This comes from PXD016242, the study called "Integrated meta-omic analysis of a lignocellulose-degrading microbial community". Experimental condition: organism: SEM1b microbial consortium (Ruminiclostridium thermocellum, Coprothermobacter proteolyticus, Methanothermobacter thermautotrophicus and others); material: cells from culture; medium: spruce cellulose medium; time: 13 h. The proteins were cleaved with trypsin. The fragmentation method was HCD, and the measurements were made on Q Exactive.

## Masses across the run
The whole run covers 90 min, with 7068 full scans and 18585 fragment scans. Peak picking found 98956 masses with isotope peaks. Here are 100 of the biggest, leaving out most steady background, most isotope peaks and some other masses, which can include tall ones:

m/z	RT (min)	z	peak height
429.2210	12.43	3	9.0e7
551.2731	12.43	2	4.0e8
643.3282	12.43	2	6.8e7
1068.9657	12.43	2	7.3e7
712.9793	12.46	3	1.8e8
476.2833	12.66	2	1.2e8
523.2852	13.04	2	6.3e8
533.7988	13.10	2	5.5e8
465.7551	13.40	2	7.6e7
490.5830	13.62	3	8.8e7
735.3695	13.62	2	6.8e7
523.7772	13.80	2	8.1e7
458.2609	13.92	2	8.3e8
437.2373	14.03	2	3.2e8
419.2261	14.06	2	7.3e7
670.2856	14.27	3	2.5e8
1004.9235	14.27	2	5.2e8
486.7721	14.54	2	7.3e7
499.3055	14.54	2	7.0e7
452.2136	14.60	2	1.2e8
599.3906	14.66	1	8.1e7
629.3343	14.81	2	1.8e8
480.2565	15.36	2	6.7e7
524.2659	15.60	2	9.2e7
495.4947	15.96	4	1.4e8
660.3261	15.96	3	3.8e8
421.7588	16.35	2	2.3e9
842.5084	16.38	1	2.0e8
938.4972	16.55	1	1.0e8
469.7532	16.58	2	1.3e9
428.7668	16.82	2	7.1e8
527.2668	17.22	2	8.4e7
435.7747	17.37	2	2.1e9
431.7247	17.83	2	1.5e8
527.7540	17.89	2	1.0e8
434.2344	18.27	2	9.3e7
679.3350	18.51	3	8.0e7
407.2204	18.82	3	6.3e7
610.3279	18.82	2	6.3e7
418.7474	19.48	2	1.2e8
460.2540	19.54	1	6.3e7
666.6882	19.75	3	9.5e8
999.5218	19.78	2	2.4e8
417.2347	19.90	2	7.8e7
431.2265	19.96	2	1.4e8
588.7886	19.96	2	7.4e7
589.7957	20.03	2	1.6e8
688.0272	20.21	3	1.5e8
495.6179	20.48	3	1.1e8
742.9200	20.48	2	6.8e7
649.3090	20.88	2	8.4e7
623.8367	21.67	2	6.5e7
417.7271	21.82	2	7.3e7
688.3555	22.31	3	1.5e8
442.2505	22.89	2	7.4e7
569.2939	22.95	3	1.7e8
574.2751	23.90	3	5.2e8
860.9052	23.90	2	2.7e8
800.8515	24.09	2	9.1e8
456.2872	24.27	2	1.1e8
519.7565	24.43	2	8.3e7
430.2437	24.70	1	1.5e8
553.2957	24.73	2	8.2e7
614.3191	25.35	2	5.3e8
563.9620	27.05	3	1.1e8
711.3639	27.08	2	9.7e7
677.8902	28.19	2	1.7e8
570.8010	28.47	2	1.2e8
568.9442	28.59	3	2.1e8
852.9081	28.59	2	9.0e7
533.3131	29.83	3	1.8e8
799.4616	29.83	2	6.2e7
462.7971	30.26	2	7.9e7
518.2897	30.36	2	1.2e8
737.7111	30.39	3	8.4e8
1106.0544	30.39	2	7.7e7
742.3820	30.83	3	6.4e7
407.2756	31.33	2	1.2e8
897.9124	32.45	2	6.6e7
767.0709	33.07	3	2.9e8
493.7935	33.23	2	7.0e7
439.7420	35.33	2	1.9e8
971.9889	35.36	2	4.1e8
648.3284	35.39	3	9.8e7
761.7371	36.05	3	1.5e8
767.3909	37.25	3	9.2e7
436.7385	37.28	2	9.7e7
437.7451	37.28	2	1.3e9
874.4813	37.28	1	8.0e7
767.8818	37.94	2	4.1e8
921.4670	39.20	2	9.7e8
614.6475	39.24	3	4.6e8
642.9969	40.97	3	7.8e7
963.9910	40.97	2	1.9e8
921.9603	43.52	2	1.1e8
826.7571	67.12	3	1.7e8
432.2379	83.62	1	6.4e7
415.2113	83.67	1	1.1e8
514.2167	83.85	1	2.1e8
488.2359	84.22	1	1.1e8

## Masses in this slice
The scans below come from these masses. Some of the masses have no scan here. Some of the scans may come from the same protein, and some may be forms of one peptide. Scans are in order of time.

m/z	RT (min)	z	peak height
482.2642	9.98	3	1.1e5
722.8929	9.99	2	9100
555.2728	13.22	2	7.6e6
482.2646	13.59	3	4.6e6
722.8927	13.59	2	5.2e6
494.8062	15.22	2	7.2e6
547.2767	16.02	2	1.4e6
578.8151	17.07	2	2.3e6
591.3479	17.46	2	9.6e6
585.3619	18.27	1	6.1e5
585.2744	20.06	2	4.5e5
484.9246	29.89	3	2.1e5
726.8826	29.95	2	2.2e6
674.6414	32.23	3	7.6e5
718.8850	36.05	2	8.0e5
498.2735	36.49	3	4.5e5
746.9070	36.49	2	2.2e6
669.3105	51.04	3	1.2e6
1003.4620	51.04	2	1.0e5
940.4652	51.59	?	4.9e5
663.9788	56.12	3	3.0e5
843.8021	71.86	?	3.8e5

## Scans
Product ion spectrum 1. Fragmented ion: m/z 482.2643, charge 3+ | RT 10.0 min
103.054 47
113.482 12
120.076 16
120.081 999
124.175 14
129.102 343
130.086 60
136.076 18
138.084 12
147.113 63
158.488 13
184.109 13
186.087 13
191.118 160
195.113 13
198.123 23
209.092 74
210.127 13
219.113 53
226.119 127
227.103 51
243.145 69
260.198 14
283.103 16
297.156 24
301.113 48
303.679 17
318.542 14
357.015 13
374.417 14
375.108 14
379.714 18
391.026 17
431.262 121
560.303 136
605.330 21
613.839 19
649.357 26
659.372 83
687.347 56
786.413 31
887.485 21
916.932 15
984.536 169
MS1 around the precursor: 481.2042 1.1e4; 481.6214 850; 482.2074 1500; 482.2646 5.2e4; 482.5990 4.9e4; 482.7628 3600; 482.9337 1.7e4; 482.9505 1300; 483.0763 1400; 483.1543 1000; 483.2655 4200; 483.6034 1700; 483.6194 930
Possible sequences:
1. FANKPEVVEGNIK | 0.99
Protein: Pyruvate/ketoisovalerate oxidoreductase, gamma subunit (Cthe_2390, A3DI13, Acetivibrio thermocellus)
Marked peaks: 120.08 (immonium F), 129.10 (y1-H2O), 130.09 (y1-NH3), 147.11 (y1), 186.09 (AN internal), 191.12 (a2), 209.09 (PE-H2O internal), 219.11 (b2), 227.10 (PE internal), 243.15 (NK internal), 260.20 (y2), 283.10 (EGN-H2O internal), 301.11 (EGN internal), 431.26 (y4), 560.30 (y5), 605.33 (y11-NH3 2+), 613.84 (y11 2+), 649.36 (y12 2+), 659.37 (y6), 687.35 (b6), 786.41 (b7), 887.49 (y8), 984.54 (y9)

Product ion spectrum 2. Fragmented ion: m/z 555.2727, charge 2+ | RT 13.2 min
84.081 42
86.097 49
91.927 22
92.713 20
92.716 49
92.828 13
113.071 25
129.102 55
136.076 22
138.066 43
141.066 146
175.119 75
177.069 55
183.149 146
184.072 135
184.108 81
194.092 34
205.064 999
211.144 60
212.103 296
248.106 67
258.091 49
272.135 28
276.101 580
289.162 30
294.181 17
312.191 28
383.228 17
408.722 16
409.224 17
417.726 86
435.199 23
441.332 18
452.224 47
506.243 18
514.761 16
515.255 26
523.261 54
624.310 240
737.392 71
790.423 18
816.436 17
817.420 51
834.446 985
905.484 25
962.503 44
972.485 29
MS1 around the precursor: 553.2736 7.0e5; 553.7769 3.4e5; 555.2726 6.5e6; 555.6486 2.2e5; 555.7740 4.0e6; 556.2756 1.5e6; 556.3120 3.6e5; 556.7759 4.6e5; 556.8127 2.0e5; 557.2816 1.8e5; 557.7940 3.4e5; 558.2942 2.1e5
Possible sequences:
1. M(ox)GAPITAYNR | 0.99
Protein: Pyruvate/ketoisovalerate oxidoreductase, gamma subunit (Cthe_2390, A3DI13, Acetivibrio thermocellus)
Marked peaks: 86.10 (immonium L/I), 136.08 (immonium Y), 141.07 (b2-CH4SO), 175.12 (y1), 177.07 (a2), 183.15 (PI-CO internal), 205.06 (b2), 211.14 (PI internal), 212.10 (b3-CH4SO), 248.11 (a3), 258.09 (b3-H2O), 272.14 (y2-NH3), 276.10 (b3), 289.16 (y2), 294.18 (PIT-H2O internal), 312.19 (PIT internal), 383.23 (APIT internal), 408.72 (y7-H2O 2+), 409.22 (y7-H2O 2+ iso1), 417.73 (y7 2+), 435.20 (y3-NH3), 452.22 (y3), 523.26 (y4), 624.31 (y5), 737.39 (y6), 816.44 (y7-H2O), 817.42 (y7-NH3), 834.45 (y7), 905.48 (y8), 962.50 (y9)

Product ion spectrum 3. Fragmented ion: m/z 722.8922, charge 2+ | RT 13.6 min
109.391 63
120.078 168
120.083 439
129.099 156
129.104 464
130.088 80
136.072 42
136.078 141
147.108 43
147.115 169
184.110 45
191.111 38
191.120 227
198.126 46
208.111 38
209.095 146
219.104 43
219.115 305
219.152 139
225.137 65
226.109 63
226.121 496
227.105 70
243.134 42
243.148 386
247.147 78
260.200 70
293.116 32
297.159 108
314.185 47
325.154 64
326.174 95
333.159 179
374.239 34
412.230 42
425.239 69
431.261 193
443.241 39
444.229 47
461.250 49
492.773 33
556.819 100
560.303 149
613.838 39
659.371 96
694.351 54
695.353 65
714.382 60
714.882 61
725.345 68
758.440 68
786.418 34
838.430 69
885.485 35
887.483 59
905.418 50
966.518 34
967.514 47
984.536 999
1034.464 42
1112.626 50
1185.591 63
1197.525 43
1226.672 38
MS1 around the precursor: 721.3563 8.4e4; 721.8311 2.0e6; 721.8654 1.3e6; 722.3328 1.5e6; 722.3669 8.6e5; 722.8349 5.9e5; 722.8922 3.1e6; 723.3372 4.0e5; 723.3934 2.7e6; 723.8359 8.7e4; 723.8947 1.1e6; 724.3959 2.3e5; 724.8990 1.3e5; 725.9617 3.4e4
Same neutral mass as scan 1, in a different charge state, but 4 min later. The peaks in common include that scan's y1, y2, y4, y5, y6, y8, y9 and y11 2+.
Possible sequences:
1. FANKPEVVEGNIK | 0.99
Protein: Pyruvate/ketoisovalerate oxidoreductase, gamma subunit (Cthe_2390, A3DI13, Acetivibrio thermocellus)
Marked peaks: 120.08 (immonium F), 130.09 (y1-NH3), 147.12 (y1), 191.12 (a2), 219.12 (b2), 260.20 (y2), 333.16 (b3), 374.24 (y3), 425.24 (PEVV internal), 431.26 (y4), 443.24 (b8 2+), 444.23 (b4-NH3), 461.25 (b4), 492.77 (y9 2+), 556.82 (y10 2+), 560.30 (y5), 613.84 (y11 2+), 659.37 (y6), 714.38 (p-NH3 2+), 714.88 (p-NH3 2+ iso1), 758.44 (y7), 786.42 (b7), 885.49 (b8), 887.48 (y8), 966.52 (y9-H2O), 967.51 (y9-NH3), 984.54 (y9), 1112.63 (y10), 1185.59 (b11), 1226.67 (y11)

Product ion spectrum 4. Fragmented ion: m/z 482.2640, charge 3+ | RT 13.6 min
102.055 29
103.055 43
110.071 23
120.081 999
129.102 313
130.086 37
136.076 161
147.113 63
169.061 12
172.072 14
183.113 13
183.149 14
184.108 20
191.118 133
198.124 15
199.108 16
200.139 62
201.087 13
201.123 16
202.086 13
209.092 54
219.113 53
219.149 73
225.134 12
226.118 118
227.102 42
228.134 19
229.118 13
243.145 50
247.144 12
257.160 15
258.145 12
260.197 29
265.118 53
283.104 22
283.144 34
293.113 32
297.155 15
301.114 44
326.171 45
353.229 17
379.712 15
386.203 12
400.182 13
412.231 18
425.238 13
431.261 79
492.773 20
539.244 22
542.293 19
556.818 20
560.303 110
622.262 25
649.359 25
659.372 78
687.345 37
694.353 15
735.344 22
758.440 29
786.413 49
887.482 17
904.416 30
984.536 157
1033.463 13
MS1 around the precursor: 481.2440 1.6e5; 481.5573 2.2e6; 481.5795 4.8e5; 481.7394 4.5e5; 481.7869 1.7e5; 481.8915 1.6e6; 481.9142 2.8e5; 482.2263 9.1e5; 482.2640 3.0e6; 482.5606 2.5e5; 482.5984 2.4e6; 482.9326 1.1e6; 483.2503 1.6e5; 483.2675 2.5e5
Same neutral mass as scan 3, at another charge and at about the same time. Shared peaks include that scan's y4, y5, y6, y7, y8, y9, y9 2+ and y10 2+.
Possible sequences:
1. FANKPEVVEGNIK | 0.99
Protein: Pyruvate/ketoisovalerate oxidoreductase, gamma subunit (Cthe_2390, A3DI13, Acetivibrio thermocellus)
Marked peaks: 102.06 (immonium E), 120.08 (immonium F), 129.10 (y1-H2O), 130.09 (y1-NH3), 147.11 (y1), 172.07 (GN internal), 191.12 (a2), 199.11 (PE-CO internal), 200.14 (NI-CO internal), 201.12 (EV-CO internal), 209.09 (PE-H2O internal), 219.11 (b2), 227.10 (PE internal), 228.13 (NI internal), 229.12 (EV internal), 243.15 (NK internal), 260.20 (y2), 283.10 (EGN-H2O internal), 301.11 (EGN internal), 326.17 (PEV internal), 400.18 (VEGN internal), 425.24 (PEVV internal), 431.26 (y4), 492.77 (y9 2+), 542.29 (y5-H2O), 556.82 (y10 2+), 560.30 (y5), 649.36 (y12 2+), 659.37 (y6), 687.35 (b6), 758.44 (y7), 786.41 (b7), 887.48 (y8), 984.54 (y9)

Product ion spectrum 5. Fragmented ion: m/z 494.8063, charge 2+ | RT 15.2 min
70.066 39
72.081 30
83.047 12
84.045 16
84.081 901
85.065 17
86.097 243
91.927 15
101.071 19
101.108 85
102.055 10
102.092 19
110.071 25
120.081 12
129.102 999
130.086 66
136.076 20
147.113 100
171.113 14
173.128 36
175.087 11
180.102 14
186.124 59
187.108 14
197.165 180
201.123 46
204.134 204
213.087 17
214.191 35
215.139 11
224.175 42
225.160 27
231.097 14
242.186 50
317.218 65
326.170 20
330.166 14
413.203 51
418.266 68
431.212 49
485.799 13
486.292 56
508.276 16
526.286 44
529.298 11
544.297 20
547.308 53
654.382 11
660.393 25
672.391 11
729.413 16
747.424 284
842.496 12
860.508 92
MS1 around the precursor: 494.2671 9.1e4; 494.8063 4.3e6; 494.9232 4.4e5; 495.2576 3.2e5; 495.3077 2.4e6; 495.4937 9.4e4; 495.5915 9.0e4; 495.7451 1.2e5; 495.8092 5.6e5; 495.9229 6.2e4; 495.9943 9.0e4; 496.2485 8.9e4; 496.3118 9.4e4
Possible sequences:
1. KISIETLGK | 0.99
Protein: Pyruvate/ketoisovalerate oxidoreductase, gamma subunit (Cthe_2390, A3DI13, Acetivibrio thermocellus)
Marked peaks: 84.05 (immonium E-H2O), 84.08 (immonium K-NH3), 86.10 (immonium L/I), 101.11 (a1), 102.06 (immonium E), 129.10 (y1-H2O), 130.09 (y1-NH3), 147.11 (y1), 186.12 (y2-H2O), 187.11 (y2-NH3), 201.12 (y4-NH3 2+), 204.13 (y2), 214.19 (a2), 224.18 (b2-H2O), 225.16 (b2-NH3), 242.19 (b2), 317.22 (y3), 330.17 (SIE internal), 418.27 (y4), 431.21 (SIET internal), 485.80 (p-H2O 2+), 486.29 (p-NH3 2+), 529.30 (y5-H2O), 547.31 (y5), 654.38 (b6-H2O), 660.39 (y6), 672.39 (b6), 729.41 (y7-H2O), 747.42 (y7), 842.50 (b8), 860.51 (y8)

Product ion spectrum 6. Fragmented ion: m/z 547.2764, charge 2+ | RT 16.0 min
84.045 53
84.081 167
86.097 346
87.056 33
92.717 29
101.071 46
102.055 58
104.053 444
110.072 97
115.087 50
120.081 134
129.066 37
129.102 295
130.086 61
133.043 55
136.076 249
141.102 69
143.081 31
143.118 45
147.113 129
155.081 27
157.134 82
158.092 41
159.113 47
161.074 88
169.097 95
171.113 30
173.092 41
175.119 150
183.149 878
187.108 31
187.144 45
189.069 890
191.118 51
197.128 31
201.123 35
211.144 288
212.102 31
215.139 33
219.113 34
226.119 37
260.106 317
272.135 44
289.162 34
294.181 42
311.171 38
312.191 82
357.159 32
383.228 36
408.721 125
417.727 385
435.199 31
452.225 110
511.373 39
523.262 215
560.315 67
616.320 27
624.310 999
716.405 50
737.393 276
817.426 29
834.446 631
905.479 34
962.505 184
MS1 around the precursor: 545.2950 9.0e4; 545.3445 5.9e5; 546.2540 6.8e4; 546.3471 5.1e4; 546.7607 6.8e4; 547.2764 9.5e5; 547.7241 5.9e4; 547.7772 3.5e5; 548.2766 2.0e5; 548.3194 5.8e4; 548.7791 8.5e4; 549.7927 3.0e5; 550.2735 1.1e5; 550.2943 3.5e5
Relative to scan 2, the neutral mass is about 15.99 Da lighter. Shared peaks include scan 2's y3, y4, y5, y6, y7, y7 2+, y8 and y9. Moved by the same mass: scan 2's b2 to 189.07, b3 to 260.11.
Possible sequences:
1. MGAPITAYNR | 0.99
Protein: Pyruvate/ketoisovalerate oxidoreductase, gamma subunit (Cthe_2390, A3DI13, Acetivibrio thermocellus)
Marked peaks: 86.10 (immonium L/I), 87.06 (immonium N), 101.07 (GA-CO internal), 104.05 (immonium M), 129.07 (GA internal), 136.08 (immonium Y), 141.10 (AP-CO internal), 155.08 (TA-H2O internal), 158.09 (y1-NH3), 161.07 (a2), 169.10 (AP internal), 173.09 (TA internal), 175.12 (y1), 183.15 (PI-CO internal), 187.14 (IT-CO internal), 189.07 (b2), 197.13 (IT-H2O internal), 211.14 (PI internal), 215.14 (IT internal), 226.12 (GAP internal), 260.11 (b3), 272.14 (y2-NH3), 289.16 (y2), 294.18 (PIT-H2O internal), 312.19 (PIT internal), 357.16 (b4), 383.23 (APIT internal), 408.72 (y7-H2O 2+), 417.73 (y7 2+), 435.20 (y3-NH3), 452.23 (y3), 523.26 (y4), 624.31 (y5), 737.39 (y6), 817.43 (y7-NH3), 834.45 (y7), 905.48 (y8), 962.51 (y9)

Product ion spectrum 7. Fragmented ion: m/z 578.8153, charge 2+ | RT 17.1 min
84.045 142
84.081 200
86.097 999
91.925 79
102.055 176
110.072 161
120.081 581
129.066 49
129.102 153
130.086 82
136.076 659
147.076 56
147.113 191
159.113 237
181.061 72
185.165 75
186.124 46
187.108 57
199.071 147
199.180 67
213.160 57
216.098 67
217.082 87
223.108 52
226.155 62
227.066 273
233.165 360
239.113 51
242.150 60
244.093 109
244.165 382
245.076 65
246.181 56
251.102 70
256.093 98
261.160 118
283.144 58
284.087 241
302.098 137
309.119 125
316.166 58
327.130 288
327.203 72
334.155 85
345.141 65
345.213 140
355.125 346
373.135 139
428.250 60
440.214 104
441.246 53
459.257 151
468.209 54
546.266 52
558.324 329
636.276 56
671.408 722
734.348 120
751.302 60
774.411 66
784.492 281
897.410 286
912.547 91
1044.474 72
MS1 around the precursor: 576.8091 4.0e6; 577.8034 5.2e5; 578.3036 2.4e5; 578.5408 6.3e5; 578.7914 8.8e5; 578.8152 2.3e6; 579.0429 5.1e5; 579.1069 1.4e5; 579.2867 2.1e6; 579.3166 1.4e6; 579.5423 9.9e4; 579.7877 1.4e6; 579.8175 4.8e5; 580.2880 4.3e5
Possible sequences:
1. EDGAIIVNTPK | 0.99
Protein: Pyruvate/ketoisovalerate oxidoreductase, gamma subunit (Cthe_2390, A3DI13, Acetivibrio thermocellus)
Marked peaks: 84.05 (immonium E-H2O), 84.08 (immonium K-NH3), 86.10 (immonium L/I), 102.06 (a1), 129.07 (GA internal), 129.10 (y1-H2O), 130.09 (y1-NH3), 147.11 (y1), 185.17 (IV-CO internal), 213.16 (IV internal), 216.10 (NT internal), 217.08 (a2), 226.16 (y2-H2O), 227.07 (b2-H2O), 242.15 (GAI internal), 244.09 (DGA internal), 244.17 (y2), 245.08 (b2), 284.09 (b3-H2O), 302.10 (b3), 327.20 (y3-H2O), 345.14 (a4), 345.21 (y3), 355.13 (b4-H2O), 373.14 (b4), 428.25 (IVNT internal), 441.25 (y4-H2O), 459.26 (y4), 468.21 (b5-H2O), 558.32 (y5), 671.41 (y6), 784.49 (y7), 912.55 (y9)

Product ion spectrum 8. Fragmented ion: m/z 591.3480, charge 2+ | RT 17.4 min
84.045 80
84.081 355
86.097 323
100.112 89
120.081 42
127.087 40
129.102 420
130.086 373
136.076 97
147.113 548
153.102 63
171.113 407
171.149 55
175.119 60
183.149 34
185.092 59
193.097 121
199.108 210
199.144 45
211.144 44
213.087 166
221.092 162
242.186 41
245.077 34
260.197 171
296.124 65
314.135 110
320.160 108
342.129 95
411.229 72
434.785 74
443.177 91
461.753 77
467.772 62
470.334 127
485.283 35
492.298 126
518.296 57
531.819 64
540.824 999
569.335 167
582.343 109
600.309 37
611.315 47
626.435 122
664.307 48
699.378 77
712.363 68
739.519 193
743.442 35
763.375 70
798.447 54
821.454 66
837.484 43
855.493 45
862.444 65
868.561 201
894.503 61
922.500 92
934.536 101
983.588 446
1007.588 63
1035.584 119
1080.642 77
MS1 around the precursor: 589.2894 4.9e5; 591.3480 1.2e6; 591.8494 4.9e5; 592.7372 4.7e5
Possible sequences:
1. TPDEIRPLLK | 0.99
Protein: Pyruvate/ketoisovalerate oxidoreductase, gamma subunit (Cthe_2390, A3DI13, Acetivibrio thermocellus)
Marked peaks: 84.05 (immonium E-H2O), 84.08 (immonium K-NH3), 86.10 (immonium L/I), 129.10 (y1-H2O), 130.09 (y1-NH3), 147.11 (y1), 171.11 (a2), 183.15 (PL-CO internal), 185.09 (PD-CO internal), 199.11 (b2), 211.14 (PL internal), 213.09 (PD internal), 242.19 (y2-H2O), 245.08 (DE internal), 260.20 (y2), 296.12 (b3-H2O), 314.14 (b3), 342.13 (PDE internal), 434.79 (y7 2+), 443.18 (b4), 461.75 (b8 2+), 470.33 (y4), 492.30 (y8 2+), 518.30 (b9 2+), 531.82 (y9-H2O 2+), 540.82 (y9 2+), 582.34 (p-H2O 2+), 611.32 (PDEIR internal), 626.44 (y5), 712.36 (b6), 739.52 (y6), 868.56 (y7), 894.50 (a8), 922.50 (b8), 983.59 (y8), 1007.59 (a9), 1035.58 (b9), 1080.64 (y9)

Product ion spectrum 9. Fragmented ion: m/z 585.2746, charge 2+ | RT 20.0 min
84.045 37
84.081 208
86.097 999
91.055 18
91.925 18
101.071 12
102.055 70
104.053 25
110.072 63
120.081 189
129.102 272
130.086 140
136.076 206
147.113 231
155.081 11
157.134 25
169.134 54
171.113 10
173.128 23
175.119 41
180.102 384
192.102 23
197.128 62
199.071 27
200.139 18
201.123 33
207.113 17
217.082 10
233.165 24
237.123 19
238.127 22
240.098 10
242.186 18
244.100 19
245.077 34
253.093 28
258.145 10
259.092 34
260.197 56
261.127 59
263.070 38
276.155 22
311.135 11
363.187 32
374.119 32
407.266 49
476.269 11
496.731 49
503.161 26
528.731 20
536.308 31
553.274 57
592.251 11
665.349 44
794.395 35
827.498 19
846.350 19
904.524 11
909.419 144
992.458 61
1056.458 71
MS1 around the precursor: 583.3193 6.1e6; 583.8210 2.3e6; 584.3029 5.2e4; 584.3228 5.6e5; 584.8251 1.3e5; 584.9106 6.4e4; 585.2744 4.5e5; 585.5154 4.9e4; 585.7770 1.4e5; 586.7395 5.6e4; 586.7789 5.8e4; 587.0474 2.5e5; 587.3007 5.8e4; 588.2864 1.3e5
Possible sequences:
1. IM(ox)DEEEFLK | 0.99
Protein: Pyruvate/ketoisovalerate oxidoreductase, gamma subunit (Cthe_2390, A3DI13, Acetivibrio thermocellus)
Marked peaks: 84.05 (immonium E-H2O), 84.08 (immonium K-NH3), 86.10 (immonium L/I), 102.06 (immonium E), 104.05 (immonium M), 120.08 (immonium F), 129.10 (y1-H2O), 130.09 (y1-NH3), 147.11 (y1), 197.13 (b2-CH4SO), 217.08 (DE-CO internal), 242.19 (y2-H2O), 245.08 (DE internal), 259.09 (EE internal), 260.20 (y2), 261.13 (b2), 263.07 (M(ox)D internal), 374.12 (DEE internal), 407.27 (y3), 496.73 (y8-CH4SO 2+), 503.16 (DEEE internal), 528.73 (y8 2+), 536.31 (y4), 553.27 (p-CH4SO 2+), 665.35 (y5), 794.40 (y6), 846.35 (b7-CH4SO), 909.42 (y7), 992.46 (y8-CH4SO), 1056.46 (y8)

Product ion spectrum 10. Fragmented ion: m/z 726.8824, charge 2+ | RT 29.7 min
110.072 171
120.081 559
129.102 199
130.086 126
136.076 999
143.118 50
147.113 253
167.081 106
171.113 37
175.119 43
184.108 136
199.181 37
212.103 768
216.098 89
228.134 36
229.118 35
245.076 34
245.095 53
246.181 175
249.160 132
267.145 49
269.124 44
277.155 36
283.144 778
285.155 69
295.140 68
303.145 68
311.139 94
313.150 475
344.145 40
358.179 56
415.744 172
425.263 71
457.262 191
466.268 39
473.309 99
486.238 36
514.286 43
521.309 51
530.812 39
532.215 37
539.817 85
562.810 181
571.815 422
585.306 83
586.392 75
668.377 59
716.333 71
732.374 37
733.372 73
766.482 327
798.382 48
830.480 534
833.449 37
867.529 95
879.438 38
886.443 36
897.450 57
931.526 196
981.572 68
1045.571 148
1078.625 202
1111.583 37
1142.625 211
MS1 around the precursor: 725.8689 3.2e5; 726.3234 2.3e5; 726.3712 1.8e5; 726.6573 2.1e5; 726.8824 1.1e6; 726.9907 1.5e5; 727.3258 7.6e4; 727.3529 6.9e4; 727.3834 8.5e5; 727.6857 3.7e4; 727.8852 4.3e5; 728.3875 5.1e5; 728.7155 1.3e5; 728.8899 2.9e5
Possible sequences:
1. YFPNTPM(ox)LGAVVK | 0.99
Protein: Pyruvate/ketoisovalerate oxidoreductase, gamma subunit (Cthe_2390, A3DI13, Acetivibrio thermocellus)
Marked peaks: 120.08 (immonium F), 129.10 (y1-H2O), 130.09 (y1-NH3), 136.08 (immonium Y), 143.12 (LG-CO internal), 147.11 (y1), 171.11 (LG internal), 184.11 (PN-CO internal), 212.10 (PN internal), 216.10 (NT internal), 228.13 (GAV internal), 245.10 (PM(ox) internal), 246.18 (y2), 283.14 (a2), 295.14 (PNT-H2O internal), 311.14 (b2), 313.15 (PNT internal), 358.18 (PM(ox)L internal), 415.74 (y8 2+), 457.26 (y9-H2O 2+), 466.27 (y9 2+), 473.31 (y5), 486.24 (PM(ox)LGA internal), 514.29 (y10-H2O 2+), 539.82 (y11-CH4SO 2+), 562.81 (y11-H2O 2+), 571.82 (y11 2+), 585.31 (PM(ox)LGAV internal), 586.39 (y6), 766.48 (y8-CH4SO), 830.48 (y8), 867.53 (y9-CH4SO), 931.53 (y9), 981.57 (y10-CH4SO), 1045.57 (y10), 1078.63 (y11-CH4SO), 1142.63 (y11)

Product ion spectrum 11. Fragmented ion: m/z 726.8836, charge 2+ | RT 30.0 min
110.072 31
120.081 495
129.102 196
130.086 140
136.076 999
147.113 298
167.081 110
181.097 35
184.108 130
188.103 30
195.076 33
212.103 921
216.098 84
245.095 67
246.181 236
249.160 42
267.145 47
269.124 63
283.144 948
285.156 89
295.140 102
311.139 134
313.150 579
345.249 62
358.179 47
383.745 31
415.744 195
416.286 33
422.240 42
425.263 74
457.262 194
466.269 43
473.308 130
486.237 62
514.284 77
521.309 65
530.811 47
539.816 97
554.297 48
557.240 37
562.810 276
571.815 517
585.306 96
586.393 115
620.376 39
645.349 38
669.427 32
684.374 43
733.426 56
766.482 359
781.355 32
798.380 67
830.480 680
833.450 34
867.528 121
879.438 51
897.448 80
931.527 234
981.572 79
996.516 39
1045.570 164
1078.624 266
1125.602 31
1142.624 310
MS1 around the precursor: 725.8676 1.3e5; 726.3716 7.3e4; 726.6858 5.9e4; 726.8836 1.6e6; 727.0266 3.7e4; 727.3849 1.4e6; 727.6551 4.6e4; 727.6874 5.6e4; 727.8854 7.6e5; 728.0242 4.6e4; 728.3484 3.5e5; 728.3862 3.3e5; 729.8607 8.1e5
Same precursor as scan 10 and at about the same time. The peaks in common include that scan's y6, y8, y8 2+, y9, y9 2+, y10, y11 and y11 2+.
Possible sequences:
1. YFPNTPM(ox)LGAVVK | 0.99
Protein: Pyruvate/ketoisovalerate oxidoreductase, gamma subunit (Cthe_2390, A3DI13, Acetivibrio thermocellus)
Marked peaks: 120.08 (immonium F), 129.10 (y1-H2O), 130.09 (y1-NH3), 136.08 (immonium Y), 147.11 (y1), 184.11 (PN-CO internal), 188.10 (NT-CO internal), 212.10 (PN internal), 216.10 (NT internal), 245.10 (PM(ox) internal), 246.18 (y2), 283.14 (a2), 295.14 (PNT-H2O internal), 311.14 (b2), 313.15 (PNT internal), 345.25 (y3), 358.18 (PM(ox)L internal), 383.75 (y8-CH4SO 2+), 415.74 (y8 2+), 416.29 (y4), 457.26 (y9-H2O 2+), 466.27 (y9 2+), 473.31 (y5), 486.24 (PM(ox)LGA internal), 514.28 (y10-H2O 2+), 539.82 (y11-CH4SO 2+), 557.24 (PNTPM(ox) internal), 562.81 (y11-H2O 2+), 571.82 (y11 2+), 585.31 (PM(ox)LGAV internal), 586.39 (y6), 645.35 (y12 2+), 669.43 (y7-CH4SO), 733.43 (y7), 766.48 (y8-CH4SO), 830.48 (y8), 867.53 (y9-CH4SO), 931.53 (y9), 981.57 (y10-CH4SO), 1045.57 (y10), 1078.62 (y11-CH4SO), 1125.60 (y11-NH3), 1142.62 (y11)

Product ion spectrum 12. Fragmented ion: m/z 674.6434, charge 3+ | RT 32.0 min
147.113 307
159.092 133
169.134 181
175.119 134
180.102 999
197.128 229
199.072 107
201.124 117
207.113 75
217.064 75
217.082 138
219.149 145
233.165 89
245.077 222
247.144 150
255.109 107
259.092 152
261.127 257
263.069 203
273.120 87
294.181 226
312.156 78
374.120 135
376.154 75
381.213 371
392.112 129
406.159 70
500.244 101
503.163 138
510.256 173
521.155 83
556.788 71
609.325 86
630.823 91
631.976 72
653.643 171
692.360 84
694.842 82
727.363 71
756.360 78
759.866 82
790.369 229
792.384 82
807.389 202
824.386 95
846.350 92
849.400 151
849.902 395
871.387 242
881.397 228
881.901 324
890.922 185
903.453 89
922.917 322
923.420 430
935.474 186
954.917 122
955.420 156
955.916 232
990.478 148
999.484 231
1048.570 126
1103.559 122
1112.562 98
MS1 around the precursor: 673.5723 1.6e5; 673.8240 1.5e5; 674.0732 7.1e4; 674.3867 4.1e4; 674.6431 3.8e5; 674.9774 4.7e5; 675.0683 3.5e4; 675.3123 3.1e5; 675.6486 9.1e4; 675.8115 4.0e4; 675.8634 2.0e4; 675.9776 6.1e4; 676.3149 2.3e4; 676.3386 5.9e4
Against scan 9, the neutral mass is about 852.37 Da heavier. Recurring here: scan 9's b2 and y1. Moved by the same mass, divided by the ion's charge: that scan's y2 to 1112.56 (y9 here), y8 2+ to 954.92 (y15 2+ here).
Possible sequences:
1. IM(ox)DEEEFLKDM(ox)VESFK | 0.99
Protein: Pyruvate/ketoisovalerate oxidoreductase, gamma subunit (Cthe_2390, A3DI13, Acetivibrio thermocellus)
Marked peaks: 147.11 (y1), 197.13 (b2-CH4SO), 261.13 (b2), 294.18 (y2), 312.16 (b3-CH4SO), 374.12 (DEE internal), 376.15 (b3), 381.21 (y3), 392.11 (M(ox)DE internal), 406.16 (EEF internal), 500.24 (y8 2+), 503.16 (DEEE internal), 510.26 (y4), 521.16 (M(ox)DEE internal), 556.79 (y9 2+), 609.33 (y5), 692.36 (y6-CH4SO), 694.84 (y11 2+), 756.36 (y6), 807.39 (y7-CH4SO), 846.35 (b7-CH4SO), 849.40 (y14-CH4SO 2+), 871.39 (y7), 881.40 (y14 2+), 881.90 (y14 2+ iso1), 922.92 (y15-CH4SO 2+), 923.42 (y15-CH4SO 2+ iso1), 954.92 (y15 2+), 955.42 (y15 2+ iso1), 955.92 (y15 2+ iso2), 999.48 (y8), 1048.57 (y9-CH4SO), 1112.56 (y9)

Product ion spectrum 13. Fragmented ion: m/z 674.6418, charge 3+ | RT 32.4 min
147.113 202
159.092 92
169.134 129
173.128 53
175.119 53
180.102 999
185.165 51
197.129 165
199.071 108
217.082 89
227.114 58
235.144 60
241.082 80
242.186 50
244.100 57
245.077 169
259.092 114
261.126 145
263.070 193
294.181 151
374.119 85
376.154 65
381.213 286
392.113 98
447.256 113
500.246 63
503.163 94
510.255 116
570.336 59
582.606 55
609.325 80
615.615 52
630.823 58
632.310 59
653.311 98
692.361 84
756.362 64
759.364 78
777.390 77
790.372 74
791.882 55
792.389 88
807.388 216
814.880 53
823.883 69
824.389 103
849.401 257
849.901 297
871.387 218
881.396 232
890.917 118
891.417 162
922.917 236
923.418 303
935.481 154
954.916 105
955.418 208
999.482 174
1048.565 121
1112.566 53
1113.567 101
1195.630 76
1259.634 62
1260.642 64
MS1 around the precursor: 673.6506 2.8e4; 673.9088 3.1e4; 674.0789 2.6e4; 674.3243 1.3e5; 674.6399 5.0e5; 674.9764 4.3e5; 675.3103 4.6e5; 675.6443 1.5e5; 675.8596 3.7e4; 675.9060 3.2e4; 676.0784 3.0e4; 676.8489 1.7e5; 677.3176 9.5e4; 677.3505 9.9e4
The same precursor as scan 12 and at about the same time. The peaks in common include that scan's y5, y6, y7, y8, y8 2+, y9, y14 2+ and y15 2+.
Possible sequences:
1. IM(ox)DEEEFLKDM(ox)VESFK | 0.99
Protein: Pyruvate/ketoisovalerate oxidoreductase, gamma subunit (Cthe_2390, A3DI13, Acetivibrio thermocellus)
Marked peaks: 147.11 (y1), 197.13 (b2-CH4SO), 261.13 (b2), 294.18 (y2), 374.12 (DEE internal), 376.15 (b3), 381.21 (y3), 392.11 (M(ox)DE internal), 500.25 (y8 2+), 503.16 (DEEE internal), 510.26 (y4), 609.33 (y5), 653.31 (p-CH4SO 3+), 692.36 (y6-CH4SO), 756.36 (y6), 759.36 (y12 2+), 791.88 (y13-CH4SO 2+), 792.39 (y13-CH4SO 2+ iso1), 807.39 (y7-CH4SO), 814.88 (y13-H2O 2+), 823.88 (y13 2+), 824.39 (y13 2+ iso1), 849.40 (y14-CH4SO 2+), 849.90 (y14-CH4SO 2+ iso1), 871.39 (y7), 881.40 (y14 2+), 922.92 (y15-CH4SO 2+), 923.42 (y15-CH4SO 2+ iso1), 935.48 (y8-CH4SO), 954.92 (y15 2+), 955.42 (y15 2+ iso1), 999.48 (y8), 1048.57 (y9-CH4SO), 1112.57 (y9), 1195.63 (y10-CH4SO), 1259.63 (y10), 1260.64 (y10 iso1)

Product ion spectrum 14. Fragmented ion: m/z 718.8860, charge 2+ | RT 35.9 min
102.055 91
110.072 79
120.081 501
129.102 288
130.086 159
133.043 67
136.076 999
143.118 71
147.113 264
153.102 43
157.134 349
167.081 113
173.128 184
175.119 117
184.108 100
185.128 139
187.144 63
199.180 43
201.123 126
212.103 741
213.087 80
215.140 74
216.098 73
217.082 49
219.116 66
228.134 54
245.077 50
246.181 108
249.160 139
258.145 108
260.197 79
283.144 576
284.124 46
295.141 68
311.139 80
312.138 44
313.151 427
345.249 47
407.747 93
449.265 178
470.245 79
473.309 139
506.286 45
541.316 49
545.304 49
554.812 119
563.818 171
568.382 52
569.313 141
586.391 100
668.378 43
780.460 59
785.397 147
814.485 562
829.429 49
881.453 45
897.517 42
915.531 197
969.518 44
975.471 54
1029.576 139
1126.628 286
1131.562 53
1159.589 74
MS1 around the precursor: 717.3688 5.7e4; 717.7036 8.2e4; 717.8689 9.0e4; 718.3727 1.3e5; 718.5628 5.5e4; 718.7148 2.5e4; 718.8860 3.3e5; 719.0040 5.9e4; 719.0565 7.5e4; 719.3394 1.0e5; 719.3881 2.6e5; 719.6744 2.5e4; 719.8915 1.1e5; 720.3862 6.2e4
Compared with scan 10, the neutral mass is about 15.99 Da lighter. Recurring here: scan 10's b2, y1, y2, y5 and y6. Moved by the same mass, divided by the ion's charge: scan 10's y8 to 814.49, y8 2+ to 407.75, y9 to 915.53, y10 to 1029.58, y11 to 1126.63.
Possible sequences:
1. YFPNTPMLGAVVK | 0.99
Protein: Pyruvate/ketoisovalerate oxidoreductase, gamma subunit (Cthe_2390, A3DI13, Acetivibrio thermocellus)
Marked peaks: 120.08 (immonium F), 129.10 (y1-H2O), 130.09 (y1-NH3), 136.08 (immonium Y), 147.11 (y1), 184.11 (PN-CO internal), 212.10 (PN internal), 216.10 (NT internal), 228.13 (GAV internal), 246.18 (y2), 283.14 (a2), 295.14 (PNT-H2O internal), 311.14 (b2), 313.15 (PNT internal), 345.25 (y3), 407.75 (y8 2+), 449.27 (y9-H2O 2+), 470.25 (PMLGA internal), 473.31 (y5), 506.29 (y10-H2O 2+), 554.81 (y11-H2O 2+), 563.82 (y11 2+), 569.31 (PMLGAV internal), 586.39 (y6), 814.49 (y8), 897.52 (y9-H2O), 915.53 (y9), 1029.58 (y10), 1126.63 (y11)

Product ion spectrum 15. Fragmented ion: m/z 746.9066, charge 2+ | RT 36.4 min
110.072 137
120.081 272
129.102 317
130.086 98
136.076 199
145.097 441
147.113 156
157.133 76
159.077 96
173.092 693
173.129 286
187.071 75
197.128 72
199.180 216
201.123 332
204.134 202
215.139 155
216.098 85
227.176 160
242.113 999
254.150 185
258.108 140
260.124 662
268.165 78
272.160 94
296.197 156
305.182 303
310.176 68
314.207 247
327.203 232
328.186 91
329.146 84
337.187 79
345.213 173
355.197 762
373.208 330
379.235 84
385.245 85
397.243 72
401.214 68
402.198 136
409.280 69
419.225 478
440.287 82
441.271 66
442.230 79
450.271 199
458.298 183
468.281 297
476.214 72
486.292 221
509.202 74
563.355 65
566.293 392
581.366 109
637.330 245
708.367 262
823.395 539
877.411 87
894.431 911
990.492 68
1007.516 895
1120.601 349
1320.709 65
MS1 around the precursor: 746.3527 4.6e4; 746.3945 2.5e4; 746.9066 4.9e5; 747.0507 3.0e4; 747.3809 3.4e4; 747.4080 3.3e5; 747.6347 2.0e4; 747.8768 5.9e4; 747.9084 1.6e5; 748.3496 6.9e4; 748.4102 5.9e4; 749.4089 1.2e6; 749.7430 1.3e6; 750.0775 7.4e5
Possible sequences:
1. TASLLLADAAFNTGK | 0.99
Protein: Pyruvate/ketoisovalerate oxidoreductase, gamma subunit (Cthe_2390, A3DI13, Acetivibrio thermocellus)
Marked peaks: 120.08 (immonium F), 129.10 (y1-H2O), 130.09 (y1-NH3), 145.10 (a2), 147.11 (y1), 159.08 (AS internal), 173.09 (b2), 173.13 (SL-CO internal), 187.07 (AD internal), 199.18 (LL-CO internal), 201.12 (SL internal), 204.13 (y2), 216.10 (NT internal), 227.18 (LL internal), 242.11 (b3-H2O), 254.15 (ASL-H2O internal), 258.11 (ADA internal), 260.12 (b3), 272.16 (ASL internal), 296.20 (SLL-H2O internal), 305.18 (y3), 314.21 (SLL internal), 329.15 (ADAA internal), 345.21 (a4), 355.20 (b4-H2O), 373.21 (b4), 385.25 (ASLL internal), 401.21 (y4-H2O), 402.20 (y4-NH3), 419.23 (y4), 458.30 (a5), 468.28 (b5-H2O), 486.29 (b5), 566.29 (y5), 581.37 (b6-H2O), 637.33 (y6), 708.37 (y7), 823.40 (y8), 877.41 (y9-NH3), 894.43 (y9), 990.49 (y10-NH3), 1007.52 (y10), 1120.60 (y11), 1320.71 (y13)

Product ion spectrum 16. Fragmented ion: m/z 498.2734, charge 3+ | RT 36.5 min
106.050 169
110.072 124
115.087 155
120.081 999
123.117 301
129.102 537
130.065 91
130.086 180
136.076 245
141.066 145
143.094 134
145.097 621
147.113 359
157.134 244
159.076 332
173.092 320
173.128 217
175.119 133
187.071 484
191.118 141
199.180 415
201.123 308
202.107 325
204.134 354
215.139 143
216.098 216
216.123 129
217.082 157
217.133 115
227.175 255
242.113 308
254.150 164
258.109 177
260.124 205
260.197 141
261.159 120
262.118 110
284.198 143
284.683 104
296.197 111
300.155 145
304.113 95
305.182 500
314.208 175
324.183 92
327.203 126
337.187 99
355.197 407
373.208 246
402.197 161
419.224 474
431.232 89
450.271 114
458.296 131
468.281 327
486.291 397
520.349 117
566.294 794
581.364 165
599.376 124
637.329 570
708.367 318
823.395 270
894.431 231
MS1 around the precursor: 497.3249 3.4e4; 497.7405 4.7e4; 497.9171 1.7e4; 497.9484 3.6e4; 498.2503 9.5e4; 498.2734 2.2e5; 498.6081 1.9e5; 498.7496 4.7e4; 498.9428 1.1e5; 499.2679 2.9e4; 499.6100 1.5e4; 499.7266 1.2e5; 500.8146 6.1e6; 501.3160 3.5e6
Same neutral mass as scan 15, at another charge and at about the same time. Recurring here: that scan's y2, y3, y4, y5, y6, y7, y8 and y9.
Possible sequences:
1. TASLLLADAAFNTGK | 0.99
Protein: Pyruvate/ketoisovalerate oxidoreductase, gamma subunit (Cthe_2390, A3DI13, Acetivibrio thermocellus)
Marked peaks: 120.08 (immonium F), 129.10 (y1-H2O), 130.09 (y1-NH3), 141.07 (AS-H2O internal), 145.10 (a2), 147.11 (y1), 159.08 (AS internal), 173.09 (b2), 173.13 (SL-CO internal), 187.07 (AD internal), 199.18 (LL-CO internal), 201.12 (SL internal), 204.13 (y2), 216.10 (NT internal), 227.18 (LL internal), 242.11 (b3-H2O), 258.11 (ADA internal), 260.12 (b3), 262.12 (FN internal), 296.20 (SLL-H2O internal), 300.16 (LAD internal), 305.18 (y3), 314.21 (SLL internal), 355.20 (b4-H2O), 373.21 (b4), 402.20 (y4-NH3), 419.22 (y4), 458.30 (a5), 468.28 (b5-H2O), 486.29 (b5), 566.29 (y5), 581.36 (b6-H2O), 599.38 (b6), 637.33 (y6), 708.37 (y7), 823.40 (y8), 894.43 (y9)

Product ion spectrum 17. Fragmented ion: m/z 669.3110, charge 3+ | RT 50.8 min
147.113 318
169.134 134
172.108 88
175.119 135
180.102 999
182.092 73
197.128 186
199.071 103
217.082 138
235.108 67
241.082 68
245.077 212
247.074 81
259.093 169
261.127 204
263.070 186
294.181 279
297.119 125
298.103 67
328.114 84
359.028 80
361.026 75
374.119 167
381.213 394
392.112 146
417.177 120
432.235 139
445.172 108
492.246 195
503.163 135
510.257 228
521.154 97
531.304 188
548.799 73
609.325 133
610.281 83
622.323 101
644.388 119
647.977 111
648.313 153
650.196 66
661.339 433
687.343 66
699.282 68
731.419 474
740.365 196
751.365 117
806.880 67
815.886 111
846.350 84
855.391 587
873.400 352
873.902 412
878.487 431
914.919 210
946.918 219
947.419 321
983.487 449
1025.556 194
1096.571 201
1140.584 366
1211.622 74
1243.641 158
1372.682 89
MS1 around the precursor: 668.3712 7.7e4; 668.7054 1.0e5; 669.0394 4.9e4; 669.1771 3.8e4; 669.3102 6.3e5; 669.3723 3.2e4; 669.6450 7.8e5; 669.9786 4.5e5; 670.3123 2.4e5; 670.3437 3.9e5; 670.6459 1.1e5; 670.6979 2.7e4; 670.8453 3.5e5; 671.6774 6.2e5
Compared with scan 13, this peptide measures about 15.99 Da lighter. The peaks in common include that scan's b2, y1, y2, y3, y4 and y5. Shifted by that mass, divided by the ion's charge: scan 13's y6 to 740.37, y7 to 855.39, y8 to 983.49, y8 2+ to 492.25, y9 to 1096.57.
Possible sequences:
1. IM(ox)DEEEFLKDMVESFK | 0.99
Protein: Pyruvate/ketoisovalerate oxidoreductase, gamma subunit (Cthe_2390, A3DI13, Acetivibrio thermocellus)
Marked peaks: 147.11 (y1), 197.13 (b2-CH4SO), 261.13 (b2), 294.18 (y2), 374.12 (DEE internal), 381.21 (y3), 392.11 (M(ox)DE internal), 492.25 (y8 2+), 503.16 (DEEE internal), 510.26 (y4), 521.15 (M(ox)DEE internal), 609.33 (y5), 622.32 (y10 2+), 647.98 (p-CH4SO 3+), 648.31 (p-CH4SO 3+ iso1), 699.28 (b6-CH4SO), 740.37 (y6), 751.37 (y12 2+), 806.88 (y13-H2O 2+), 815.89 (y13 2+), 846.35 (b7-CH4SO), 855.39 (y7), 873.40 (y14 2+), 873.90 (y14 2+ iso1), 914.92 (y15-CH4SO 2+), 946.92 (y15 2+), 947.42 (y15 2+ iso1), 983.49 (y8), 1096.57 (y9), 1243.64 (y10), 1372.68 (y11)

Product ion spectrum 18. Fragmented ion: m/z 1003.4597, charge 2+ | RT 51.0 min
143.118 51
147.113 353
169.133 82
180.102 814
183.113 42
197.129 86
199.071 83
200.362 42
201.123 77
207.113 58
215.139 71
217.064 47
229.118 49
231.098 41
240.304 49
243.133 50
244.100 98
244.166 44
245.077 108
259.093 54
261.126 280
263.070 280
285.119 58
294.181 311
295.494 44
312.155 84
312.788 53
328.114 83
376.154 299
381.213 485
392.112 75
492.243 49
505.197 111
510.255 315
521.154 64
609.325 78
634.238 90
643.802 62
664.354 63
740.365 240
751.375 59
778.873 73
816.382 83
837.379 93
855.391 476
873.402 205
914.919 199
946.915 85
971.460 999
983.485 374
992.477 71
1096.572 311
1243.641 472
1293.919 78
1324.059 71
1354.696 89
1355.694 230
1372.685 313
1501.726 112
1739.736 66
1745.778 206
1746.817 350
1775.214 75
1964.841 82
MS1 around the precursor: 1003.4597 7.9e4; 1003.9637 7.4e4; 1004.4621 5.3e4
The same neutral mass as scan 17, at another charge and at about the same time. Recurring here: scan 17's y7, y8, y8 2+, y9, y10, y11, y14 2+ and y15 2+.
Possible sequences:
1. IM(ox)DEEEFLKDMVESFK | 0.99
Protein: Pyruvate/ketoisovalerate oxidoreductase, gamma subunit (Cthe_2390, A3DI13, Acetivibrio thermocellus)
Marked peaks: 147.11 (y1), 197.13 (b2-CH4SO), 201.12 (VE-CO internal), 229.12 (VE internal), 231.10 (EE-CO internal), 245.08 (DE internal), 259.09 (EE internal), 261.13 (b2), 263.07 (M(ox)D internal), 294.18 (y2), 312.16 (b3-CH4SO), 376.15 (b3), 381.21 (y3), 392.11 (M(ox)DE internal), 492.24 (y8 2+), 505.20 (b4), 510.26 (y4), 521.15 (M(ox)DEE internal), 609.33 (y5), 634.24 (b5), 740.37 (y6), 837.38 (y7-H2O), 855.39 (y7), 873.40 (y14 2+), 914.92 (y15-CH4SO 2+), 946.92 (y15 2+), 971.46 (p-CH4SO 2+), 983.49 (y8), 1096.57 (y9), 1243.64 (y10), 1372.69 (y11), 1501.73 (y12), 1745.78 (y14)

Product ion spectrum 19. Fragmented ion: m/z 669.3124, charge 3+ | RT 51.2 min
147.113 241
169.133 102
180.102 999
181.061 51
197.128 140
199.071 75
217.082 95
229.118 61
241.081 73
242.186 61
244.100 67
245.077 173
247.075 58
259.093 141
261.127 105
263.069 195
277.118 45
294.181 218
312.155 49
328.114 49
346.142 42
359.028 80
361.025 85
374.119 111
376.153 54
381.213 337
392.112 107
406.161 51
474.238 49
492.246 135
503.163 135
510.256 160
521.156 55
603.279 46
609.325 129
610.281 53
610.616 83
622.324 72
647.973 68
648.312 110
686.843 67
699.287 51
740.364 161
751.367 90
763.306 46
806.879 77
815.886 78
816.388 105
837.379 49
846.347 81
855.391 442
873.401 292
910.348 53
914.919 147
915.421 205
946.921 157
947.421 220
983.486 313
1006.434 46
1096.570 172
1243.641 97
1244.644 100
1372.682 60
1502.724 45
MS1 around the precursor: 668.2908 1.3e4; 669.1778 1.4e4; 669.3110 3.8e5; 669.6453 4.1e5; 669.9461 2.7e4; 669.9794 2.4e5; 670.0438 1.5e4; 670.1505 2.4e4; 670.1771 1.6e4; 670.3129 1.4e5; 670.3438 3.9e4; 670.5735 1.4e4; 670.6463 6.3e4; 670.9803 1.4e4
The same precursor as scan 17 and at about the same time. Shared peaks include scan 17's y9, y10, y10 2+, y11, y12 2+, y13 2+, y14 2+ and y15 2+.
Possible sequences:
1. IM(ox)DEEEFLKDMVESFK | 0.99
Protein: Pyruvate/ketoisovalerate oxidoreductase, gamma subunit (Cthe_2390, A3DI13, Acetivibrio thermocellus)
Marked peaks: 147.11 (y1), 197.13 (b2-CH4SO), 199.07 (ES-H2O internal), 217.08 (ES internal), 229.12 (VE internal), 241.08 (EE-H2O internal), 242.19 (LK internal), 245.08 (DE internal), 247.08 (DM internal), 259.09 (EE internal), 261.13 (b2), 263.07 (M(ox)D internal), 277.12 (EF internal), 294.18 (y2), 312.16 (b3-CH4SO), 346.14 (DMV internal), 374.12 (DEE internal), 376.15 (b3), 381.21 (y3), 392.11 (M(ox)DE internal), 406.16 (EEF internal), 474.24 (KDMV internal), 492.25 (y8 2+), 503.16 (DEEE internal), 510.26 (y4), 521.16 (M(ox)DEE internal), 609.33 (y5), 622.32 (y10 2+), 647.97 (p-CH4SO 3+), 648.31 (p-CH4SO 3+ iso1), 686.84 (y11 2+), 699.29 (b6-CH4SO), 740.36 (y6), 751.37 (y12 2+), 806.88 (y13-H2O 2+), 815.89 (y13 2+), 816.39 (y13 2+ iso1), 837.38 (y7-H2O), 846.35 (b7-CH4SO), 855.39 (y7), 873.40 (y14 2+), 910.35 (b7), 914.92 (y15-CH4SO 2+), 915.42 (y15-CH4SO 2+ iso1), 946.92 (y15 2+), 947.42 (y15 2+ iso1), 983.49 (y8), 1096.57 (y9), 1243.64 (y10), 1244.64 (y10 iso1), 1372.68 (y11)

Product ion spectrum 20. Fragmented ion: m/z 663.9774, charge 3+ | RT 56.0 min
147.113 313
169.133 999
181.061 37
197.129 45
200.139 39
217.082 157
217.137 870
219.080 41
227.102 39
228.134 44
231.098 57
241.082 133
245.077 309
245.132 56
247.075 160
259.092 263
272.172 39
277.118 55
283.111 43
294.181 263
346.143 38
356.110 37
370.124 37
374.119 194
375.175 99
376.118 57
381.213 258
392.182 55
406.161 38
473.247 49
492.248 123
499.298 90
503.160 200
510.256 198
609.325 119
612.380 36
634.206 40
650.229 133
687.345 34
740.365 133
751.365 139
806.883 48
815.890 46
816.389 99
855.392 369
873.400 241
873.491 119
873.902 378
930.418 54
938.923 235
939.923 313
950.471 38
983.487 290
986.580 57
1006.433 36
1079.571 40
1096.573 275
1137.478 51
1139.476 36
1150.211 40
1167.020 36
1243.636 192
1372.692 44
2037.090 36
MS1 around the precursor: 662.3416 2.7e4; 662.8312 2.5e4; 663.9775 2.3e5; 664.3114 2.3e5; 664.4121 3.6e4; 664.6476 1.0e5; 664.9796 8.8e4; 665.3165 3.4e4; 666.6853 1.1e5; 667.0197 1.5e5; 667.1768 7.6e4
Compared with scan 18, the neutral mass is about 15.99 Da lighter. The peaks in common include that scan's y6, y7, y8, y8 2+, y9, y10, y11 and y14 2+. Shifted by that mass, divided by the ion's charge: scan 18's b2 to 245.13, y15 2+ to 938.92.
Possible sequences:
1. IMDEEEFLKDMVESFK | 0.99
Protein: Pyruvate/ketoisovalerate oxidoreductase, gamma subunit (Cthe_2390, A3DI13, Acetivibrio thermocellus)
Marked peaks: 147.11 (y1), 217.08 (ES internal), 217.14 (a2), 219.08 (MD-CO internal), 231.10 (EE-CO internal), 241.08 (EE-H2O internal), 245.08 (DE internal), 245.13 (b2), 247.08 (MD internal), 259.09 (EE internal), 277.12 (EF internal), 294.18 (y2), 346.14 (DMV internal), 356.11 (DEE-H2O internal), 374.12 (DEE internal), 376.12 (MDE internal), 381.21 (y3), 406.16 (EEF internal), 492.25 (y8 2+), 503.16 (DEEE internal), 510.26 (y4), 609.33 (y5), 740.37 (y6), 751.37 (y12 2+), 806.88 (y13-H2O 2+), 815.89 (y13 2+), 855.39 (y7), 873.40 (y14 2+), 873.90 (y14 2+ iso1), 938.92 (y15 2+), 983.49 (y8), 1096.57 (y9), 1243.64 (y10), 1372.69 (y11)

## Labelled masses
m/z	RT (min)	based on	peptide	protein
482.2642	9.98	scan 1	FANKPEVVEGNIK	Pyruvate/ketoisovalerate oxidoreductase, gamma subunit (A3DI13)
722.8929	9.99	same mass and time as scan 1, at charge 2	FANKPEVVEGNIK	Pyruvate/ketoisovalerate oxidoreductase, gamma subunit (A3DI13)
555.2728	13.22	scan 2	M(ox)GAPITAYNR	Pyruvate/ketoisovalerate oxidoreductase, gamma subunit (A3DI13)
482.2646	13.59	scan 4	FANKPEVVEGNIK	Pyruvate/ketoisovalerate oxidoreductase, gamma subunit (A3DI13)
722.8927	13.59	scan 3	FANKPEVVEGNIK	Pyruvate/ketoisovalerate oxidoreductase, gamma subunit (A3DI13)
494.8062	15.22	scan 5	KISIETLGK	Pyruvate/ketoisovalerate oxidoreductase, gamma subunit (A3DI13)
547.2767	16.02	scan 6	MGAPITAYNR	Pyruvate/ketoisovalerate oxidoreductase, gamma subunit (A3DI13)
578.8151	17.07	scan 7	EDGAIIVNTPK	Pyruvate/ketoisovalerate oxidoreductase, gamma subunit (A3DI13)
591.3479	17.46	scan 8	TPDEIRPLLK	Pyruvate/ketoisovalerate oxidoreductase, gamma subunit (A3DI13)
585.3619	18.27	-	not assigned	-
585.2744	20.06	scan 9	IM(ox)DEEEFLK	Pyruvate/ketoisovalerate oxidoreductase, gamma subunit (A3DI13)
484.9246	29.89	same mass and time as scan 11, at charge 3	YFPNTPM(ox)LGAVVK	Pyruvate/ketoisovalerate oxidoreductase, gamma subunit (A3DI13)
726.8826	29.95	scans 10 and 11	YFPNTPM(ox)LGAVVK	Pyruvate/ketoisovalerate oxidoreductase, gamma subunit (A3DI13)
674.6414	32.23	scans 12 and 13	IM(ox)DEEEFLKDM(ox)VESFK	Pyruvate/ketoisovalerate oxidoreductase, gamma subunit (A3DI13)
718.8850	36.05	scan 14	YFPNTPMLGAVVK	Pyruvate/ketoisovalerate oxidoreductase, gamma subunit (A3DI13)
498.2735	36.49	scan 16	TASLLLADAAFNTGK	Pyruvate/ketoisovalerate oxidoreductase, gamma subunit (A3DI13)
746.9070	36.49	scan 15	TASLLLADAAFNTGK	Pyruvate/ketoisovalerate oxidoreductase, gamma subunit (A3DI13)
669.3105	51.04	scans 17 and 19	IM(ox)DEEEFLKDMVESFK	Pyruvate/ketoisovalerate oxidoreductase, gamma subunit (A3DI13)
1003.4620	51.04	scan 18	IM(ox)DEEEFLKDMVESFK	Pyruvate/ketoisovalerate oxidoreductase, gamma subunit (A3DI13)
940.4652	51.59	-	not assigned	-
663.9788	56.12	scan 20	IMDEEEFLKDMVESFK	Pyruvate/ketoisovalerate oxidoreductase, gamma subunit (A3DI13)
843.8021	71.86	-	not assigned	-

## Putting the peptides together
- Scans 1, 2, 3, 4, 5, 6, 7, 8, 9, 10, 11, 12, 13, 14, 15, 16, 17, 18, 19 and 20: 9 peptides of Pyruvate/ketoisovalerate oxidoreductase, gamma subunit (Cthe_2390, A3DI13, Acetivibrio thermocellus). These scans cover residues 19-33, 46-55, 92-112, 125-146, 150-165 and 168-180 of its 192 residues.